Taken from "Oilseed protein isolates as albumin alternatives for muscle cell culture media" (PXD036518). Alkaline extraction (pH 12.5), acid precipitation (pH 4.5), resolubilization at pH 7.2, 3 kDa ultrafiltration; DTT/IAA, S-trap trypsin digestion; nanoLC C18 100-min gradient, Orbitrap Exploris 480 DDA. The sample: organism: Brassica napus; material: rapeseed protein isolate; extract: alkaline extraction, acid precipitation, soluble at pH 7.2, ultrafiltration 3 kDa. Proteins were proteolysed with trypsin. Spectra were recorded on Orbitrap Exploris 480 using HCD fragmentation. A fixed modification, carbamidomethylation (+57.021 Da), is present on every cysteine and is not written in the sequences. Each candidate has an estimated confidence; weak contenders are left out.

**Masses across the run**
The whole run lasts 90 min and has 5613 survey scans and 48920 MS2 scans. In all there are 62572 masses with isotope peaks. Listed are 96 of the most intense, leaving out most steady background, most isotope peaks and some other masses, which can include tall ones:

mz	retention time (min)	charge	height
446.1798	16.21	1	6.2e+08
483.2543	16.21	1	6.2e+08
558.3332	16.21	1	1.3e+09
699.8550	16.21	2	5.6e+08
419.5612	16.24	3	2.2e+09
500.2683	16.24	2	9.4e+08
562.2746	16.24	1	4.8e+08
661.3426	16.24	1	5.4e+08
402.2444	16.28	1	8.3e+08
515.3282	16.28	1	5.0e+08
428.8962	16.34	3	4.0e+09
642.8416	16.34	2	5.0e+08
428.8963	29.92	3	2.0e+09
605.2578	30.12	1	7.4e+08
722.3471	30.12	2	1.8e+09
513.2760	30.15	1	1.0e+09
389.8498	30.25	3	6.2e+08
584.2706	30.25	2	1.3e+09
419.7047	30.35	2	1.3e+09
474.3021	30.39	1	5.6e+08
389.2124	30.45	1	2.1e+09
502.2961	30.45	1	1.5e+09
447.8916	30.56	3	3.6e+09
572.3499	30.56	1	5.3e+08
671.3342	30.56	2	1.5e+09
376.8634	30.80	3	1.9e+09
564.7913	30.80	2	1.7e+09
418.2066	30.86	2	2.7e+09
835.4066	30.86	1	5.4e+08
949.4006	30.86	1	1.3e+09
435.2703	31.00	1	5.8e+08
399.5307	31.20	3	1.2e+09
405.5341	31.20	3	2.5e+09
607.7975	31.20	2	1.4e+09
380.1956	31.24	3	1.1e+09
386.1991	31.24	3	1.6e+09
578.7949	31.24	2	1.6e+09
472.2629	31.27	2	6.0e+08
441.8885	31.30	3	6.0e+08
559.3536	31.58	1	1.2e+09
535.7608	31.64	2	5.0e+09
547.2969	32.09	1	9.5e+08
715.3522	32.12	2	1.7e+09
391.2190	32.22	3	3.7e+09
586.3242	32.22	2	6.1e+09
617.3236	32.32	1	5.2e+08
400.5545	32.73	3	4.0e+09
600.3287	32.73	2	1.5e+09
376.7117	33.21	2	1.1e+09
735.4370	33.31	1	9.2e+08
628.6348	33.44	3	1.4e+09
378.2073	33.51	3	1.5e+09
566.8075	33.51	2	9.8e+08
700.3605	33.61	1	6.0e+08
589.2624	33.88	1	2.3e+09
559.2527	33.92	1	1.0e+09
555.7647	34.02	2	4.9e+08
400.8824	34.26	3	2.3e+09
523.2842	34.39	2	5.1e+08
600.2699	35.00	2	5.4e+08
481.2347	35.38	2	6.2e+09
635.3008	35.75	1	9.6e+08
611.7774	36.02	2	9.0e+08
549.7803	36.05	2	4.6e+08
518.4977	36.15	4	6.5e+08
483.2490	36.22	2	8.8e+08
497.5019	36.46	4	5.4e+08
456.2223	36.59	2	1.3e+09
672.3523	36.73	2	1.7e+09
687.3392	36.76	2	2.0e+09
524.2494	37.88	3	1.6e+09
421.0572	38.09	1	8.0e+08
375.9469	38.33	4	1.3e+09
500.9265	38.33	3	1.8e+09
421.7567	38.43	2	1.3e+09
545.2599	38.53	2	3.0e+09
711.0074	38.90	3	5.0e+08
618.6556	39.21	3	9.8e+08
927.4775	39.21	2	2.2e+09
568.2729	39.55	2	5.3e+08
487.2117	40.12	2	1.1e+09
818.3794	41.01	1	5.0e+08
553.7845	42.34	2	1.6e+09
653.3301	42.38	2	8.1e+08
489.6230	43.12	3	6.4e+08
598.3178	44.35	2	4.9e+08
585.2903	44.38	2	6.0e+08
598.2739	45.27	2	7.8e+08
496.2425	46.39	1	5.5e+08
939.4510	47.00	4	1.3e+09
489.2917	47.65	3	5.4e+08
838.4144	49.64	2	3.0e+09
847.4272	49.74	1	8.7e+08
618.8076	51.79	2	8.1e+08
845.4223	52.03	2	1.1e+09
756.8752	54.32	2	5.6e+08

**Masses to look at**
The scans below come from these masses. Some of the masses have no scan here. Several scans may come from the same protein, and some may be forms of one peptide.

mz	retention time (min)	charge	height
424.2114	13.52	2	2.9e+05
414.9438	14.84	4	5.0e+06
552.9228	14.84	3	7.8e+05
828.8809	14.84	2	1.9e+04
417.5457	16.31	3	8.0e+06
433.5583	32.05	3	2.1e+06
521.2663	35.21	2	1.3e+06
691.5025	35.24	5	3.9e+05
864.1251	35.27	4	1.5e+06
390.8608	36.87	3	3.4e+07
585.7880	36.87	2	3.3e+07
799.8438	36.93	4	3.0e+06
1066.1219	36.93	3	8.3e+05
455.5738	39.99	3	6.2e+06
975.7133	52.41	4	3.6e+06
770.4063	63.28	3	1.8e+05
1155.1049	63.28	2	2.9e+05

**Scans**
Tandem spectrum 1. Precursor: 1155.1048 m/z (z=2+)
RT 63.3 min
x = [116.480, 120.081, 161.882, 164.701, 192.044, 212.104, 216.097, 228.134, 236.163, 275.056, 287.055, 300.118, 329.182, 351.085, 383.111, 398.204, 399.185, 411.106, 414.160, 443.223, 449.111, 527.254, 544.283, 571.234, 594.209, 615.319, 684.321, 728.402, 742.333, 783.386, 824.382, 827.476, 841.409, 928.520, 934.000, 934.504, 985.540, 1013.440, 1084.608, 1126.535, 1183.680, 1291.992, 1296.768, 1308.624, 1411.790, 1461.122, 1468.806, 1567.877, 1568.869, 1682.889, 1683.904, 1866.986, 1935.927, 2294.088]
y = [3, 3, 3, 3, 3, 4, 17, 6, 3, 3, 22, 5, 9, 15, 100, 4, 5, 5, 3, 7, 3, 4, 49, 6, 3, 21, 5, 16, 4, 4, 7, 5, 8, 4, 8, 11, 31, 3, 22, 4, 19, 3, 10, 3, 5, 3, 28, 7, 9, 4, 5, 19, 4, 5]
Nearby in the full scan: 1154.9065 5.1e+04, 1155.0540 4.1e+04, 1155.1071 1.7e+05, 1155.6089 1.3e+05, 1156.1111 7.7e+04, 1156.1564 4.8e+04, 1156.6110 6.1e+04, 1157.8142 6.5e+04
Hits: {"TNLNPSDVGDIVVGTVLAPGSQR": "99%"}
Source protein: acetyl-CoA C-acyltransferase (HID58_059303, A0ABQ7ZT20)
What each peak is: y(5)+ at 544.283, y(10)+ at 985.540, y(15)+ at 1468.806, y(11)+ at 1084.608, y(6)+ at 615.319, y(19)+ at 1866.986, y(12)+ at 1183.680, b(2)+ at 216.097, y(7)+ at 728.402, y(19)++ isotope at 934.504, y(13)+ at 1296.768, b(3)+ at 329.182, y(16)+ isotope at 1568.869, b(8)+ at 841.409, y(19)++ at 934.000, y(16)+ at 1567.877, b(4)+ at 443.223, b(8)-NH3+ at 824.382, NL internal at 228.134, PSDVGD internal at 571.234, y(14)+ at 1411.790, y(8)+ at 827.476, PSD internal at 300.118, PSDV internal at 399.185, y(17)+ isotope at 1683.904, b(7)+ at 742.333, y(5)-NH3+ at 527.254, y(17)+ at 1682.889, b(11)+ at 1126.535, NP internal at 212.104, y(9)+ at 928.520, b(10)+ at 1013.440, NPSD internal at 414.160

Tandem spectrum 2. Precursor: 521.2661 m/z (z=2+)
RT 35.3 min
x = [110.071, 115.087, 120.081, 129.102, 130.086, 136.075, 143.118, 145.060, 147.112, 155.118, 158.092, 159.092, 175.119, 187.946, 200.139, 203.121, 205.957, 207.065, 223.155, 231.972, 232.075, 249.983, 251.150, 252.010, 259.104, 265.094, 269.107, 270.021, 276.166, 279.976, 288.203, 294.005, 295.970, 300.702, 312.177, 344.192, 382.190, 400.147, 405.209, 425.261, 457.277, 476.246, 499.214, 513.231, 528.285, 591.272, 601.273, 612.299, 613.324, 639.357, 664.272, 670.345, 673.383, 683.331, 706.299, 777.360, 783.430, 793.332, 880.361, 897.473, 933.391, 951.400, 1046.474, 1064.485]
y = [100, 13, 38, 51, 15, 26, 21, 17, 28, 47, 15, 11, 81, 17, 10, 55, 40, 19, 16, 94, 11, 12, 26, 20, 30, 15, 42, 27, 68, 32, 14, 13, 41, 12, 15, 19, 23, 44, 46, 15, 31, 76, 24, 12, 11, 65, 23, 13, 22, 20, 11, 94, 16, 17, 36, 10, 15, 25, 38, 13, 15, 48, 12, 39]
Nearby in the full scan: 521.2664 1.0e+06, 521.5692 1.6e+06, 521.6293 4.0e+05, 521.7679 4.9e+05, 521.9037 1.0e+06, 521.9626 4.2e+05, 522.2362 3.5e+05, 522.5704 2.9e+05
Hits: {"SGGGLGGMLHR": "99%"}
Source protein: BnaC02g45160D protein (BnaC02g45160D, A0A078JHB9)
What each peak is: H immonium at 110.071, y(6)+ at 670.345, y(1)+ at 175.119, b(4)+ at 259.104, MLH internal at 382.190, y(5)+ at 613.324, b(2)+ at 145.060, y(2)+ at 312.177, y(7)+ at 783.430, y(3)+ at 425.261, y(1)-NH3+ at 158.092, y(9)+ at 897.473

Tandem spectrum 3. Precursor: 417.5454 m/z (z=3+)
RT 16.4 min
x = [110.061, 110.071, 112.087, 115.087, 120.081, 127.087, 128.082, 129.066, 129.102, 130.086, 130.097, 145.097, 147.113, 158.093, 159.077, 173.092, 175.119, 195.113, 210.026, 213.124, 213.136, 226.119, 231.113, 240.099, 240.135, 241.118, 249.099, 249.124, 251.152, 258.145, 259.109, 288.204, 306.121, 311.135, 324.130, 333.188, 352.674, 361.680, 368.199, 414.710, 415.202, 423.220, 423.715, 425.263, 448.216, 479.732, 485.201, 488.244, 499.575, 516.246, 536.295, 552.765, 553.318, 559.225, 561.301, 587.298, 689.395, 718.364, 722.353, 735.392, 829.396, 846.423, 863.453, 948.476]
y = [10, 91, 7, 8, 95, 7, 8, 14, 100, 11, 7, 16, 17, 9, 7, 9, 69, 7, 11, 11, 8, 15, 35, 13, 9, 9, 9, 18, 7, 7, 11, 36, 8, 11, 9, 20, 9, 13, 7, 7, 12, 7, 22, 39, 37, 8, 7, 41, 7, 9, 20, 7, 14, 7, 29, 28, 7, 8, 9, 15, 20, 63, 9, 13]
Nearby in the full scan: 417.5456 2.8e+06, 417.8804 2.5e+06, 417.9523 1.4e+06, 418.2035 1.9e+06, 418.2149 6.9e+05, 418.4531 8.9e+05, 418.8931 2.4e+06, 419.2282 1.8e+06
Hits: no confident match

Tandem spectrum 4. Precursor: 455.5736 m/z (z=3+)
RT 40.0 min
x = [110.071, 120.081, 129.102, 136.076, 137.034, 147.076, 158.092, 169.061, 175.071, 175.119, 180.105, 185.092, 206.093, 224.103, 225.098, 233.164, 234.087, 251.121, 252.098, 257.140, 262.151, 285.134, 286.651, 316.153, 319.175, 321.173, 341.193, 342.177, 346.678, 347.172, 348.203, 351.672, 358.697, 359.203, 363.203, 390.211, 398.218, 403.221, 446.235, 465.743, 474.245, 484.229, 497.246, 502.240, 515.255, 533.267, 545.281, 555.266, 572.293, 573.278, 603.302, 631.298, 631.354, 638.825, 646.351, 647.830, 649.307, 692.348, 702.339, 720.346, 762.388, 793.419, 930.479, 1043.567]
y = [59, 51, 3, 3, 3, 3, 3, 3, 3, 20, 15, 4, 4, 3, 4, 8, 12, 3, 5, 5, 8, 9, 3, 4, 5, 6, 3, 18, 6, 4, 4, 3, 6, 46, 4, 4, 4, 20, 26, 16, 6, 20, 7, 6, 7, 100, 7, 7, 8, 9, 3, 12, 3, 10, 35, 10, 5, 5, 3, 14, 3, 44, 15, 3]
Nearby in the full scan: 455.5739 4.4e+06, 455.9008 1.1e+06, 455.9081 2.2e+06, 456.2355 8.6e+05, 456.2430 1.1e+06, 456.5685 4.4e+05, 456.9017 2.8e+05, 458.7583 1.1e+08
Hits: {"FGGALSPSSLSPSR as its M+2 isotope": "85%"}
Source protein: hypothetical protein (DARMORV10_C07P51960.1, A0A816MYZ8)
What each peak is: b(6)+ at 533.267, F immonium at 120.081, y(3)+ at 359.203, y(6)+ at 646.351, b(5)+ at 446.235, y(1)+ at 175.119, y(3)-NH3+ at 342.177, y(3)++ at 180.105, y(2)+ at 262.151, b(6)-H2O+ at 515.255, SP internal at 185.092, y(3)-H2O+ at 341.193, SS-CO internal at 147.076, SS internal at 175.071, y(1)-NH3+ at 158.092

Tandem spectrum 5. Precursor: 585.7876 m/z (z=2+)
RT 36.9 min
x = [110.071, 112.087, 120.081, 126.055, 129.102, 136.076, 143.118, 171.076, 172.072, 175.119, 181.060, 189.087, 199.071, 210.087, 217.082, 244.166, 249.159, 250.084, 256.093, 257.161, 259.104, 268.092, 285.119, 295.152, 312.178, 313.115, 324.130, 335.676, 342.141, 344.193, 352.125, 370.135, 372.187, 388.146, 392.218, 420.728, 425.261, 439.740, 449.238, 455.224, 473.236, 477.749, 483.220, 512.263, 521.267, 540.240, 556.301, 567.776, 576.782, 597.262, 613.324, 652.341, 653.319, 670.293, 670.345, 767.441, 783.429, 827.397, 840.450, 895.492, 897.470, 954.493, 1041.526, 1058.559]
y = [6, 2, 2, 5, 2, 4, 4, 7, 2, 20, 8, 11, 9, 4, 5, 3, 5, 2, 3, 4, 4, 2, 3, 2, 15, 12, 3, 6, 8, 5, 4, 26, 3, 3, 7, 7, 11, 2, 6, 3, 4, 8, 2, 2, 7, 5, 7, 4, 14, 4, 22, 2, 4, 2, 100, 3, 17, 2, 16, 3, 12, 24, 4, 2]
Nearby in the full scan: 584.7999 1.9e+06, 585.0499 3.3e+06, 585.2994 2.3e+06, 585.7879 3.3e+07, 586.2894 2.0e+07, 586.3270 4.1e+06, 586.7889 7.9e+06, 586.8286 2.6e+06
Relative to scan 2, this peptide measures about 129.04 Da heavier. The peaks in common include scan 2's y(1)+, y(2)+, y(3)+, y(5)+, y(6)+, y(7)+ and y(9)+. Moved by the same mass: scan 2's b(4)+ to 388.146 (b(5)+ here).
Hits: {"ESGGGLGGMLHR": "99%"}
Source protein: BnaC02g45160D protein (BnaC02g45160D, A0A078JHB9)
What each peak is: y(6)+ at 670.345, b(5)-H2O+ at 370.135, y(10)+ at 954.493, y(5)+ at 613.324, y(1)+ at 175.119, y(7)+ at 783.429, y(8)+ at 840.450, y(2)+ at 312.178, p-H2O++ at 576.782, y(9)+ at 897.470, b(4)-H2O+ at 313.115, y(3)+ at 425.261, a(2)+ at 189.087, b(2)-H2O+ at 199.071, y(10)++ at 477.749, y(11)++ at 521.267, y(7)++ at 392.218, y(4)+ at 556.301, y(8)++ at 420.728, y(6)++ at 335.676, y(9)++ at 449.238, H immonium at 110.071, b(2)+ at 217.082, b(7)-H2O+ at 540.240, y(6)-NH3+ at 653.319, b(8)-H2O+ at 597.262, SGGG internal at 259.104, y(11)+ at 1041.526, b(3)-H2O+ at 256.093, b(5)+ at 388.146, b(6)-H2O+ at 483.220, GGG internal at 172.072, y(2)-NH3+ at 295.152, y(11)-H2O++ at 512.263, R-NH3 immonium at 112.087

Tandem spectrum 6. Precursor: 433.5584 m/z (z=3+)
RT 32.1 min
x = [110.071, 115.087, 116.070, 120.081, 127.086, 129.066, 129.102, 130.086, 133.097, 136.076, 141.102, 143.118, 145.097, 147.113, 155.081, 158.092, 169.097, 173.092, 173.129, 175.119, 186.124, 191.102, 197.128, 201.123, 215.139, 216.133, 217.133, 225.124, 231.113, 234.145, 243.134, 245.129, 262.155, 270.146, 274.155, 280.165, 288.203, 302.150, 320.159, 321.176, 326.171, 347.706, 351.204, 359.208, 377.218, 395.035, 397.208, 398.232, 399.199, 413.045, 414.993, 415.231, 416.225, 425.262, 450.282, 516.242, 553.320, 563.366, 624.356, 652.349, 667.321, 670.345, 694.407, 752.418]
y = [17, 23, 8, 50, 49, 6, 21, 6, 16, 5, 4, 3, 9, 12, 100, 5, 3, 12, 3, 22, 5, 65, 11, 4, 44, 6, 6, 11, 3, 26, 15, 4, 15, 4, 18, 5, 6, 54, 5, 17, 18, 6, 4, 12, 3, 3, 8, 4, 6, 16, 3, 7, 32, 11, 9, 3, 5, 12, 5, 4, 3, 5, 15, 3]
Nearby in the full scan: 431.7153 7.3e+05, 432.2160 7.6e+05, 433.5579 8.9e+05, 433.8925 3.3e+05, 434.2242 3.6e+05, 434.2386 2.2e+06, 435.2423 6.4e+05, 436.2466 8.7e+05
Hits: {"KESGGGLGGMLHR": "40%"}
Source protein: BnaC02g45160D protein (BnaC02g45160D, A0A078JHB9), if the peptide is right
What each peak is: y(1)+ at 175.119, H immonium at 110.071, b(3)++ at 173.092, y(3)+ at 425.262, y(6)+ at 670.345, y(1)-NH3+ at 158.092, b(6)+ at 516.242

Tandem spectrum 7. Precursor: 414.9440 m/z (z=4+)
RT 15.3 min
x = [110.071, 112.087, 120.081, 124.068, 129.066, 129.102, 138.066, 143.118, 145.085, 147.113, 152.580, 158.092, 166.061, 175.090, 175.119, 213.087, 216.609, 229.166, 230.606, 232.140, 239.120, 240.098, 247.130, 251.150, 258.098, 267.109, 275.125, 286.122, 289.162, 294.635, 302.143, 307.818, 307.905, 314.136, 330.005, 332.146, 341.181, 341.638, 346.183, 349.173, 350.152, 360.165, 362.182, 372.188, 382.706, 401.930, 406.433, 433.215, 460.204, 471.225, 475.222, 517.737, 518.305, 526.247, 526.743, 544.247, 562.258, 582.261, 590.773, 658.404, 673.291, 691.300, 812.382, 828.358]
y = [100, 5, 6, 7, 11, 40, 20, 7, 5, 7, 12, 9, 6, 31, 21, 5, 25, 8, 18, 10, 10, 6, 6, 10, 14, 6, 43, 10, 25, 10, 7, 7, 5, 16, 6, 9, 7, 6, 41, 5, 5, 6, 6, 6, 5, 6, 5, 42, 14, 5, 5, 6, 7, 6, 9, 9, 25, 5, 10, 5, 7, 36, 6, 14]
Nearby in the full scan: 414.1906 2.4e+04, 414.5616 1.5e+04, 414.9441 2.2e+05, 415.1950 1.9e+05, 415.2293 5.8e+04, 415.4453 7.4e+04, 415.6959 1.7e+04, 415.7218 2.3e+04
Hits: {"HHGQQQLHEESGGGR": "99%"}
Source protein: a variant or close relative of BnaC02g45160D protein (BnaC02g45160D, A0A078JHB9)
What each peak is: H immonium at 110.071, b(2)+ at 275.125, y(5)+ at 433.215, y(4)+ at 346.183, y(7)+ at 691.300, y(6)+ at 562.258, y(3)+ at 289.162, y(1)+ at 175.119, b(2)++ at 138.066, b(4)++ at 230.606, b(3)-H2O+ at 314.136, y(8)+ at 828.358, b(4)+ at 460.204, y(11)-NH3++ at 590.773, y(2)+ at 232.140, b(5)++ at 294.635, LH internal at 251.150, b(5)-NH3++ at 286.122, y(1)-NH3+ at 158.092, y(10)-NH3++ at 526.743, y(6)-H2O+ at 544.247, b(3)+ at 332.146, y(7)-H2O+ at 673.291, a(2)+ at 247.130, b(7)-NH3+ at 812.382, HE internal at 267.109, y(10)-H2O++ at 526.247, R-NH3 immonium at 112.087, y(9)++ at 471.225, y(3)++ at 145.085, b(8)-NH3++ at 475.222, b(6)-NH3++ at 350.152

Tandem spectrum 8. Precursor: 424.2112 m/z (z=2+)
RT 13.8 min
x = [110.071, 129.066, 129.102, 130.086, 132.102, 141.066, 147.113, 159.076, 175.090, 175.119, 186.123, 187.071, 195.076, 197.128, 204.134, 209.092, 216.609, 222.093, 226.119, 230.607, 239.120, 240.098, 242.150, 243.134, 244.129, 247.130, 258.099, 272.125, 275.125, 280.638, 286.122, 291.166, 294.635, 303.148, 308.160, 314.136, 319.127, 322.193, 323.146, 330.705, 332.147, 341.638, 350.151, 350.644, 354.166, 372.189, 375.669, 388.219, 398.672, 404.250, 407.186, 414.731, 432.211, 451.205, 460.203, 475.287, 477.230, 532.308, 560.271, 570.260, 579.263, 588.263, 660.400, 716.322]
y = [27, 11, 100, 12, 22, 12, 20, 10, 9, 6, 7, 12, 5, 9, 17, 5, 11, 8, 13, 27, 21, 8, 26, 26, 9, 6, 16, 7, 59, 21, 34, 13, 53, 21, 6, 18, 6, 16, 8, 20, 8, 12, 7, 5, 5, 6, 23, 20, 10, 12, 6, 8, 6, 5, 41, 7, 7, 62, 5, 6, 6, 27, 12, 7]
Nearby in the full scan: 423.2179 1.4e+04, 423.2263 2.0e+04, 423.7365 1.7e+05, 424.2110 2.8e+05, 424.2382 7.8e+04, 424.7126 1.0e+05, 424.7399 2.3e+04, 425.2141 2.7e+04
Against scan 7, the neutral mass is about 809.34 Da lighter. Recurring here: scan 7's b(2)+, b(3)+, b(4)+, b(4)++ and b(5)++.
Hits: {"HHGQQQL": "90%"}
Source protein: BnaC02g45160D protein (BnaC02g45160D, A0A078JHB9)
What each peak is: b(2)+ at 275.125, b(5)++ at 294.635, b(4)+ at 460.203, b(5)-NH3++ at 286.122, H immonium at 110.071, b(5)+ at 588.263, b(4)++ at 230.607, y(2)-H2O+ at 242.150, y(2)-NH3+ at 243.134, y(1)+ at 132.102, y(3)+ at 388.219, b(3)-H2O+ at 314.136, b(3)+ at 332.147, HGQ internal at 323.146, b(4)-NH3++ at 222.093, b(6)-NH3++ at 350.151, b(6)+ at 716.322, a(2)+ at 247.130, a(4)+ at 432.211, HGQQ internal at 451.205, a(5)+ at 560.271

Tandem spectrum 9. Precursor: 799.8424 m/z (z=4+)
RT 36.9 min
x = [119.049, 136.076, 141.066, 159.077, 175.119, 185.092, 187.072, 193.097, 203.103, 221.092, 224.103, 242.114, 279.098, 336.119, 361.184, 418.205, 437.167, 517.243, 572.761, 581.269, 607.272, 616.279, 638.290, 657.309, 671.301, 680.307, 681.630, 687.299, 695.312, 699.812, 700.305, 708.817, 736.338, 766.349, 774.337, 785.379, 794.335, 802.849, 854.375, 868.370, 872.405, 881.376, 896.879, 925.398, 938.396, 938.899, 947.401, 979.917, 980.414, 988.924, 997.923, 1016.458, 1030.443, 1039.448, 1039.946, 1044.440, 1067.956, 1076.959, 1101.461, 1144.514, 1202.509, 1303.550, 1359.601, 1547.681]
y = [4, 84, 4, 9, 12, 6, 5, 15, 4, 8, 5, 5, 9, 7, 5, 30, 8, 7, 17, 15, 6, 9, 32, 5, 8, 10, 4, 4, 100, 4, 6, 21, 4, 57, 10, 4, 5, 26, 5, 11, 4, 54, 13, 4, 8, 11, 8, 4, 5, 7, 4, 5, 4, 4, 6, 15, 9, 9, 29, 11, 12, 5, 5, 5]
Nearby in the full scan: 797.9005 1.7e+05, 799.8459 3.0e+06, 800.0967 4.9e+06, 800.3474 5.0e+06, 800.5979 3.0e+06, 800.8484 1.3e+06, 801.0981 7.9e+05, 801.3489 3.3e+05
Hits: {"LPGHHDQSSGQSQGMGMGTTTGYDAGGYGGER": "99%"}
Source protein: BnaC02g45160D protein (BnaC02g45160D, A0A078JHB9)
What each peak is: y(7)+ at 695.312, Y immonium at 136.076, y(8)+ at 766.349, y(9)+ at 881.376, y(6)+ at 638.290, y(4)+ at 418.205, y(11)+ at 1101.461, b(16)++ at 802.849, b(14)++ at 708.817, b(11)++ at 572.761, y(10)+ at 1044.440, GY-CO internal at 193.097, y(5)+ at 581.269, b(18)++ at 896.879, y(12)+ at 1202.509, y(1)+ at 175.119, b(11)+ at 1144.514, b(19)-NH3++ at 938.899, b(17)++ at 868.370, b(13)++ at 680.307, b(15)++ at 774.337, b(22)++ at 1076.959, b(22)-H2O++ at 1067.956, GT internal at 159.077, YD internal at 279.098, b(12)++ at 616.279, b(19)++ at 947.401, b(13)-H2O++ at 671.301, b(19)-H2O++ at 938.396, GY internal at 221.092, TGYD internal at 437.167, GYD internal at 336.119, b(20)-H2O++ at 988.924, b(21)-NH3++ at 1039.946, b(12)-H2O++ at 607.272, TT-H2O internal at 185.092, b(14)-NH3++ at 700.305, b(16)-NH3++ at 794.335, b(13)+ at 1359.601, b(6)+ at 657.309, b(15)+ at 1547.681, y(3)+ at 361.184, y(13)+ at 1303.550, DA internal at 187.072, b(10)+ at 1016.458, b(21)-H2O++ at 1039.448, TT internal at 203.103, b(20)++ at 997.923, b(14)-H2O++ at 699.812, GT-H2O internal at 141.066, b(8)+ at 872.405

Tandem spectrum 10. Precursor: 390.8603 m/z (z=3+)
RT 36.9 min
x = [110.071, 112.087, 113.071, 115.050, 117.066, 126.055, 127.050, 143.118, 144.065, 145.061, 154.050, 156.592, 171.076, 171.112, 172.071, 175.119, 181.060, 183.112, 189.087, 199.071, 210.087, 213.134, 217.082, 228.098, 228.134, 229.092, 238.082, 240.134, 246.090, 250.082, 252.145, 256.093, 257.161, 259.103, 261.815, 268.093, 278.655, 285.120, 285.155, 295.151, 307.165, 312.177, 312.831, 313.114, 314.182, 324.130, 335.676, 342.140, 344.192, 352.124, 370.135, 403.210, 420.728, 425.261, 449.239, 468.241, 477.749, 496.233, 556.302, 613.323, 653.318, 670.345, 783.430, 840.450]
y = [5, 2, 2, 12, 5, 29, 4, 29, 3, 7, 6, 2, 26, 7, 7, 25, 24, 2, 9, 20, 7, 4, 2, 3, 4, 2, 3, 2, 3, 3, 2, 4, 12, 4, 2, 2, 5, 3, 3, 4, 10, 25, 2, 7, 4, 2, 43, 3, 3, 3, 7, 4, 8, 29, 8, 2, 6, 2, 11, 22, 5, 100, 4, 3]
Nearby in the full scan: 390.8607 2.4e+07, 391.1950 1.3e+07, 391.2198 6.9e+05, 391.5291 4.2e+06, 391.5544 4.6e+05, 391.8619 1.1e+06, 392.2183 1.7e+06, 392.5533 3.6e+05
The same neutral mass as scan 5, in a different charge state and at about the same time. Shared peaks include scan 5's y(5)+, y(6)+, y(6)++, y(7)+, y(8)+, y(8)++, y(9)++ and y(10)++.
Hits: {"ESGGGLGGMLHR": "99%"}
Source protein: BnaC02g45160D protein (BnaC02g45160D, A0A078JHB9)
What each peak is: y(6)+ at 670.345, y(6)++ at 335.676, y(3)+ at 425.261, GL-CO internal at 143.118, y(2)+ at 312.177, y(1)+ at 175.119, y(5)+ at 613.323, b(2)-H2O+ at 199.071, GG internal at 115.050, y(4)+ at 556.302, y(5)++ at 307.165, a(2)+ at 189.087, y(9)++ at 449.239, y(8)++ at 420.728, GL internal at 171.112, GGG internal at 172.071, SG internal at 145.061, b(5)-H2O+ at 370.135, b(4)-H2O+ at 313.114, y(10)++ at 477.749, H immonium at 110.071, y(4)++ at 278.655, SG-CO internal at 117.066, y(6)-NH3+ at 653.318, y(7)+ at 783.430, b(3)-H2O+ at 256.093, GGL internal at 228.134, y(3)++ at 213.134, SGGG internal at 259.103, SG-H2O internal at 127.050, y(2)-NH3+ at 295.151, GGM internal at 246.090, GGGL internal at 285.155, y(8)+ at 840.450, b(2)+ at 217.082, y(2)++ at 156.592, R-NH3 immonium at 112.087

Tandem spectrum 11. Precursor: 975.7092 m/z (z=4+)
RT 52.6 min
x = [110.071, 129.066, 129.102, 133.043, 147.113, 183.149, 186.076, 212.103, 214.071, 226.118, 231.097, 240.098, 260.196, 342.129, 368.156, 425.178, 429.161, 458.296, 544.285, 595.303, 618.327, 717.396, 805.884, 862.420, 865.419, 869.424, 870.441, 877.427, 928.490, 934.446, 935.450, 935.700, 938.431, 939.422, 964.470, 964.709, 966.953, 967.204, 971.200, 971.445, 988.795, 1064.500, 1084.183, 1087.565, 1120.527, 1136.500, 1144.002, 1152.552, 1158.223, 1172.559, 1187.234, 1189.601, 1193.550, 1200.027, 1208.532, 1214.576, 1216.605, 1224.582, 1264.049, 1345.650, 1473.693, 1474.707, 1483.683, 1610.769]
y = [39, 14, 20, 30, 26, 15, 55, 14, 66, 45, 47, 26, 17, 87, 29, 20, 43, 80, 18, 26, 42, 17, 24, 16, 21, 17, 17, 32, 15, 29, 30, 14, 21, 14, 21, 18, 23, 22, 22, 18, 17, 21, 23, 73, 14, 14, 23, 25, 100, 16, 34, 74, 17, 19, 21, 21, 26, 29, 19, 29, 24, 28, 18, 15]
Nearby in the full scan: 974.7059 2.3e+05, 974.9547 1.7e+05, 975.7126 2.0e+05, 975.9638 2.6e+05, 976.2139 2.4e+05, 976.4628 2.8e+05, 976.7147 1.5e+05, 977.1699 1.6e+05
Hits: no confident match

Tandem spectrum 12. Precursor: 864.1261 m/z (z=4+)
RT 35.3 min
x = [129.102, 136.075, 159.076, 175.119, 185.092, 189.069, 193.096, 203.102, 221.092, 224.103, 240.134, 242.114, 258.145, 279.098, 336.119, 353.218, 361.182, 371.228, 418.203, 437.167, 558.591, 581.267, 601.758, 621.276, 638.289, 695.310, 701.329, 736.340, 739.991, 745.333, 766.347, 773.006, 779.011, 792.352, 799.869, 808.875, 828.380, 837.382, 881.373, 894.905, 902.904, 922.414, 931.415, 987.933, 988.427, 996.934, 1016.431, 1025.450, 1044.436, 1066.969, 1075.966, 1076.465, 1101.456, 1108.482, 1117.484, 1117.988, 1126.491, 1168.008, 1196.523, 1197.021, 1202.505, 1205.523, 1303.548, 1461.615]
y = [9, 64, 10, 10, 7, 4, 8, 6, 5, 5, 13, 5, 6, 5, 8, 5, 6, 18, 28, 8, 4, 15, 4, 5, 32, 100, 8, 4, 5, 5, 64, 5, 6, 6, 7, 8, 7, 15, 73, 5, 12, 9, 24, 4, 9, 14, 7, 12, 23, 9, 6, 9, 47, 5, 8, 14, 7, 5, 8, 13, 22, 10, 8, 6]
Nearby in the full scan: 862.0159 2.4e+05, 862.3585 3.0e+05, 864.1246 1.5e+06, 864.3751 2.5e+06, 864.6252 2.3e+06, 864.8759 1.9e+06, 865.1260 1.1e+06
Compared with scan 9, the neutral mass is about 257.13 Da heavier. Shared peaks include that scan's y(6)+, y(7)+, y(8)+, y(9)+, y(10)+, y(11)+, y(12)+ and y(13)+. Moved by the same mass, divided by the ion's charge: that scan's b(11)++ to 701.329 (b(13)++ here), b(13)++ to 808.875 (b(15)++ here), b(14)++ to 837.382 (b(16)++ here), b(15)++ to 902.904 (b(17)++ here), b(16)++ to 931.415 (b(18)++ here).
Hits: {"EKLPGHHDQSSGQSQGMGMGTTTGYDAGGYGGER": "99%"}
Source protein: BnaC02g45160D protein (BnaC02g45160D, A0A078JHB9)
What each peak is: y(7)+ at 695.310, y(9)+ at 881.373, Y immonium at 136.075, y(8)+ at 766.347, y(11)+ at 1101.456, y(6)+ at 638.289, y(4)+ at 418.203, b(18)++ at 931.415, y(10)+ at 1044.436, y(12)+ at 1202.505, b(3)+ at 371.228, b(16)++ at 837.382, y(5)+ at 581.267, b(19)++ at 996.934, b(22)-NH3++ at 1117.988, b(24)-NH3++ at 1197.021, b(2)-H2O+ at 240.134, b(17)++ at 902.904, b(20)++ at 1025.450, GT internal at 159.076, y(1)+ at 175.119, b(24)++ at 1205.523, b(21)++ isotope at 1076.465, b(19)-NH3++ at 988.427, b(18)-H2O++ at 922.414, b(21)-H2O++ at 1066.969, GY-CO internal at 193.096, y(13)+ at 1303.548, b(22)-H2O++ at 1117.484, TGYD internal at 437.167, b(24)-H2O++ at 1196.523, b(13)++ at 701.329, b(15)++ at 808.875, GYD internal at 336.119, TT-H2O internal at 185.092, b(16)-H2O++ at 828.380, b(20)-H2O++ at 1016.431, b(22)++ at 1126.491, b(15)-H2O++ at 799.869, y(3)+ at 361.182, b(21)++ at 1075.966, b(2)+ at 258.145, y(15)+ at 1461.615, TT internal at 203.102, b(23)-H2O++ at 1168.008, GY internal at 221.092, b(18)+++ at 621.276, YD internal at 279.098, b(3)-H2O+ at 353.218, GM internal at 189.069, b(19)-H2O++ at 987.933, y(12)++ at 601.758, b(16)+++ at 558.591

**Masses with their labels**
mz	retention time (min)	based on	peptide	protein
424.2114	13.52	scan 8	HHGQQQL	BnaC02g45160D protein (A0A078JHB9)
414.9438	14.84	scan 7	HHGQQQLHEESGGGR	a variant or close relative of BnaC02g45160D protein (A0A078JHB9)
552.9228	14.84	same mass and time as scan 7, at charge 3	HHGQQQLHEESGGGR	a variant or close relative of BnaC02g45160D protein (A0A078JHB9)
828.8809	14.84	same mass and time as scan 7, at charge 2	HHGQQQLHEESGGGR	a variant or close relative of BnaC02g45160D protein (A0A078JHB9)
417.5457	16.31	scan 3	unlabelled	-
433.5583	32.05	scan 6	KESGGGLGGMLHR (only a guess)	BnaC02g45160D protein (A0A078JHB9), if the peptide is right
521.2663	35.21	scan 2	SGGGLGGMLHR	BnaC02g45160D protein (A0A078JHB9)
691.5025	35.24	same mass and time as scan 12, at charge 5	EKLPGHHDQSSGQSQGMGMGTTTGYDAGGYGGER	BnaC02g45160D protein (A0A078JHB9)
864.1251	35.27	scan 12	EKLPGHHDQSSGQSQGMGMGTTTGYDAGGYGGER	BnaC02g45160D protein (A0A078JHB9)
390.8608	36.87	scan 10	ESGGGLGGMLHR	BnaC02g45160D protein (A0A078JHB9)
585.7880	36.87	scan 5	ESGGGLGGMLHR	BnaC02g45160D protein (A0A078JHB9)
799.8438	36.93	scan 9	LPGHHDQSSGQSQGMGMGTTTGYDAGGYGGER	BnaC02g45160D protein (A0A078JHB9)
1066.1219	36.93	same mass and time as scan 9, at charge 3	LPGHHDQSSGQSQGMGMGTTTGYDAGGYGGER	BnaC02g45160D protein (A0A078JHB9)
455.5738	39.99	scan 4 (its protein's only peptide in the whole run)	FGGALSPSSLSPSR as its M+2 isotope	hypothetical protein (A0A816MYZ8) (rests on one peptide)
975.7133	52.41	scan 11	unlabelled	-
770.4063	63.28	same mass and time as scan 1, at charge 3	TNLNPSDVGDIVVGTVLAPGSQR	acetyl-CoA C-acyltransferase (A0ABQ7ZT20)
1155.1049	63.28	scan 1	TNLNPSDVGDIVVGTVLAPGSQR	acetyl-CoA C-acyltransferase (A0ABQ7ZT20)

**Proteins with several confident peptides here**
- Scans 2, 5, 7, 8, 9, 10 and 12: 6 peptides of BnaC02g45160D protein (BnaC02g45160D, A0A078JHB9) or of its close relatives. Scan 6 may belong here too.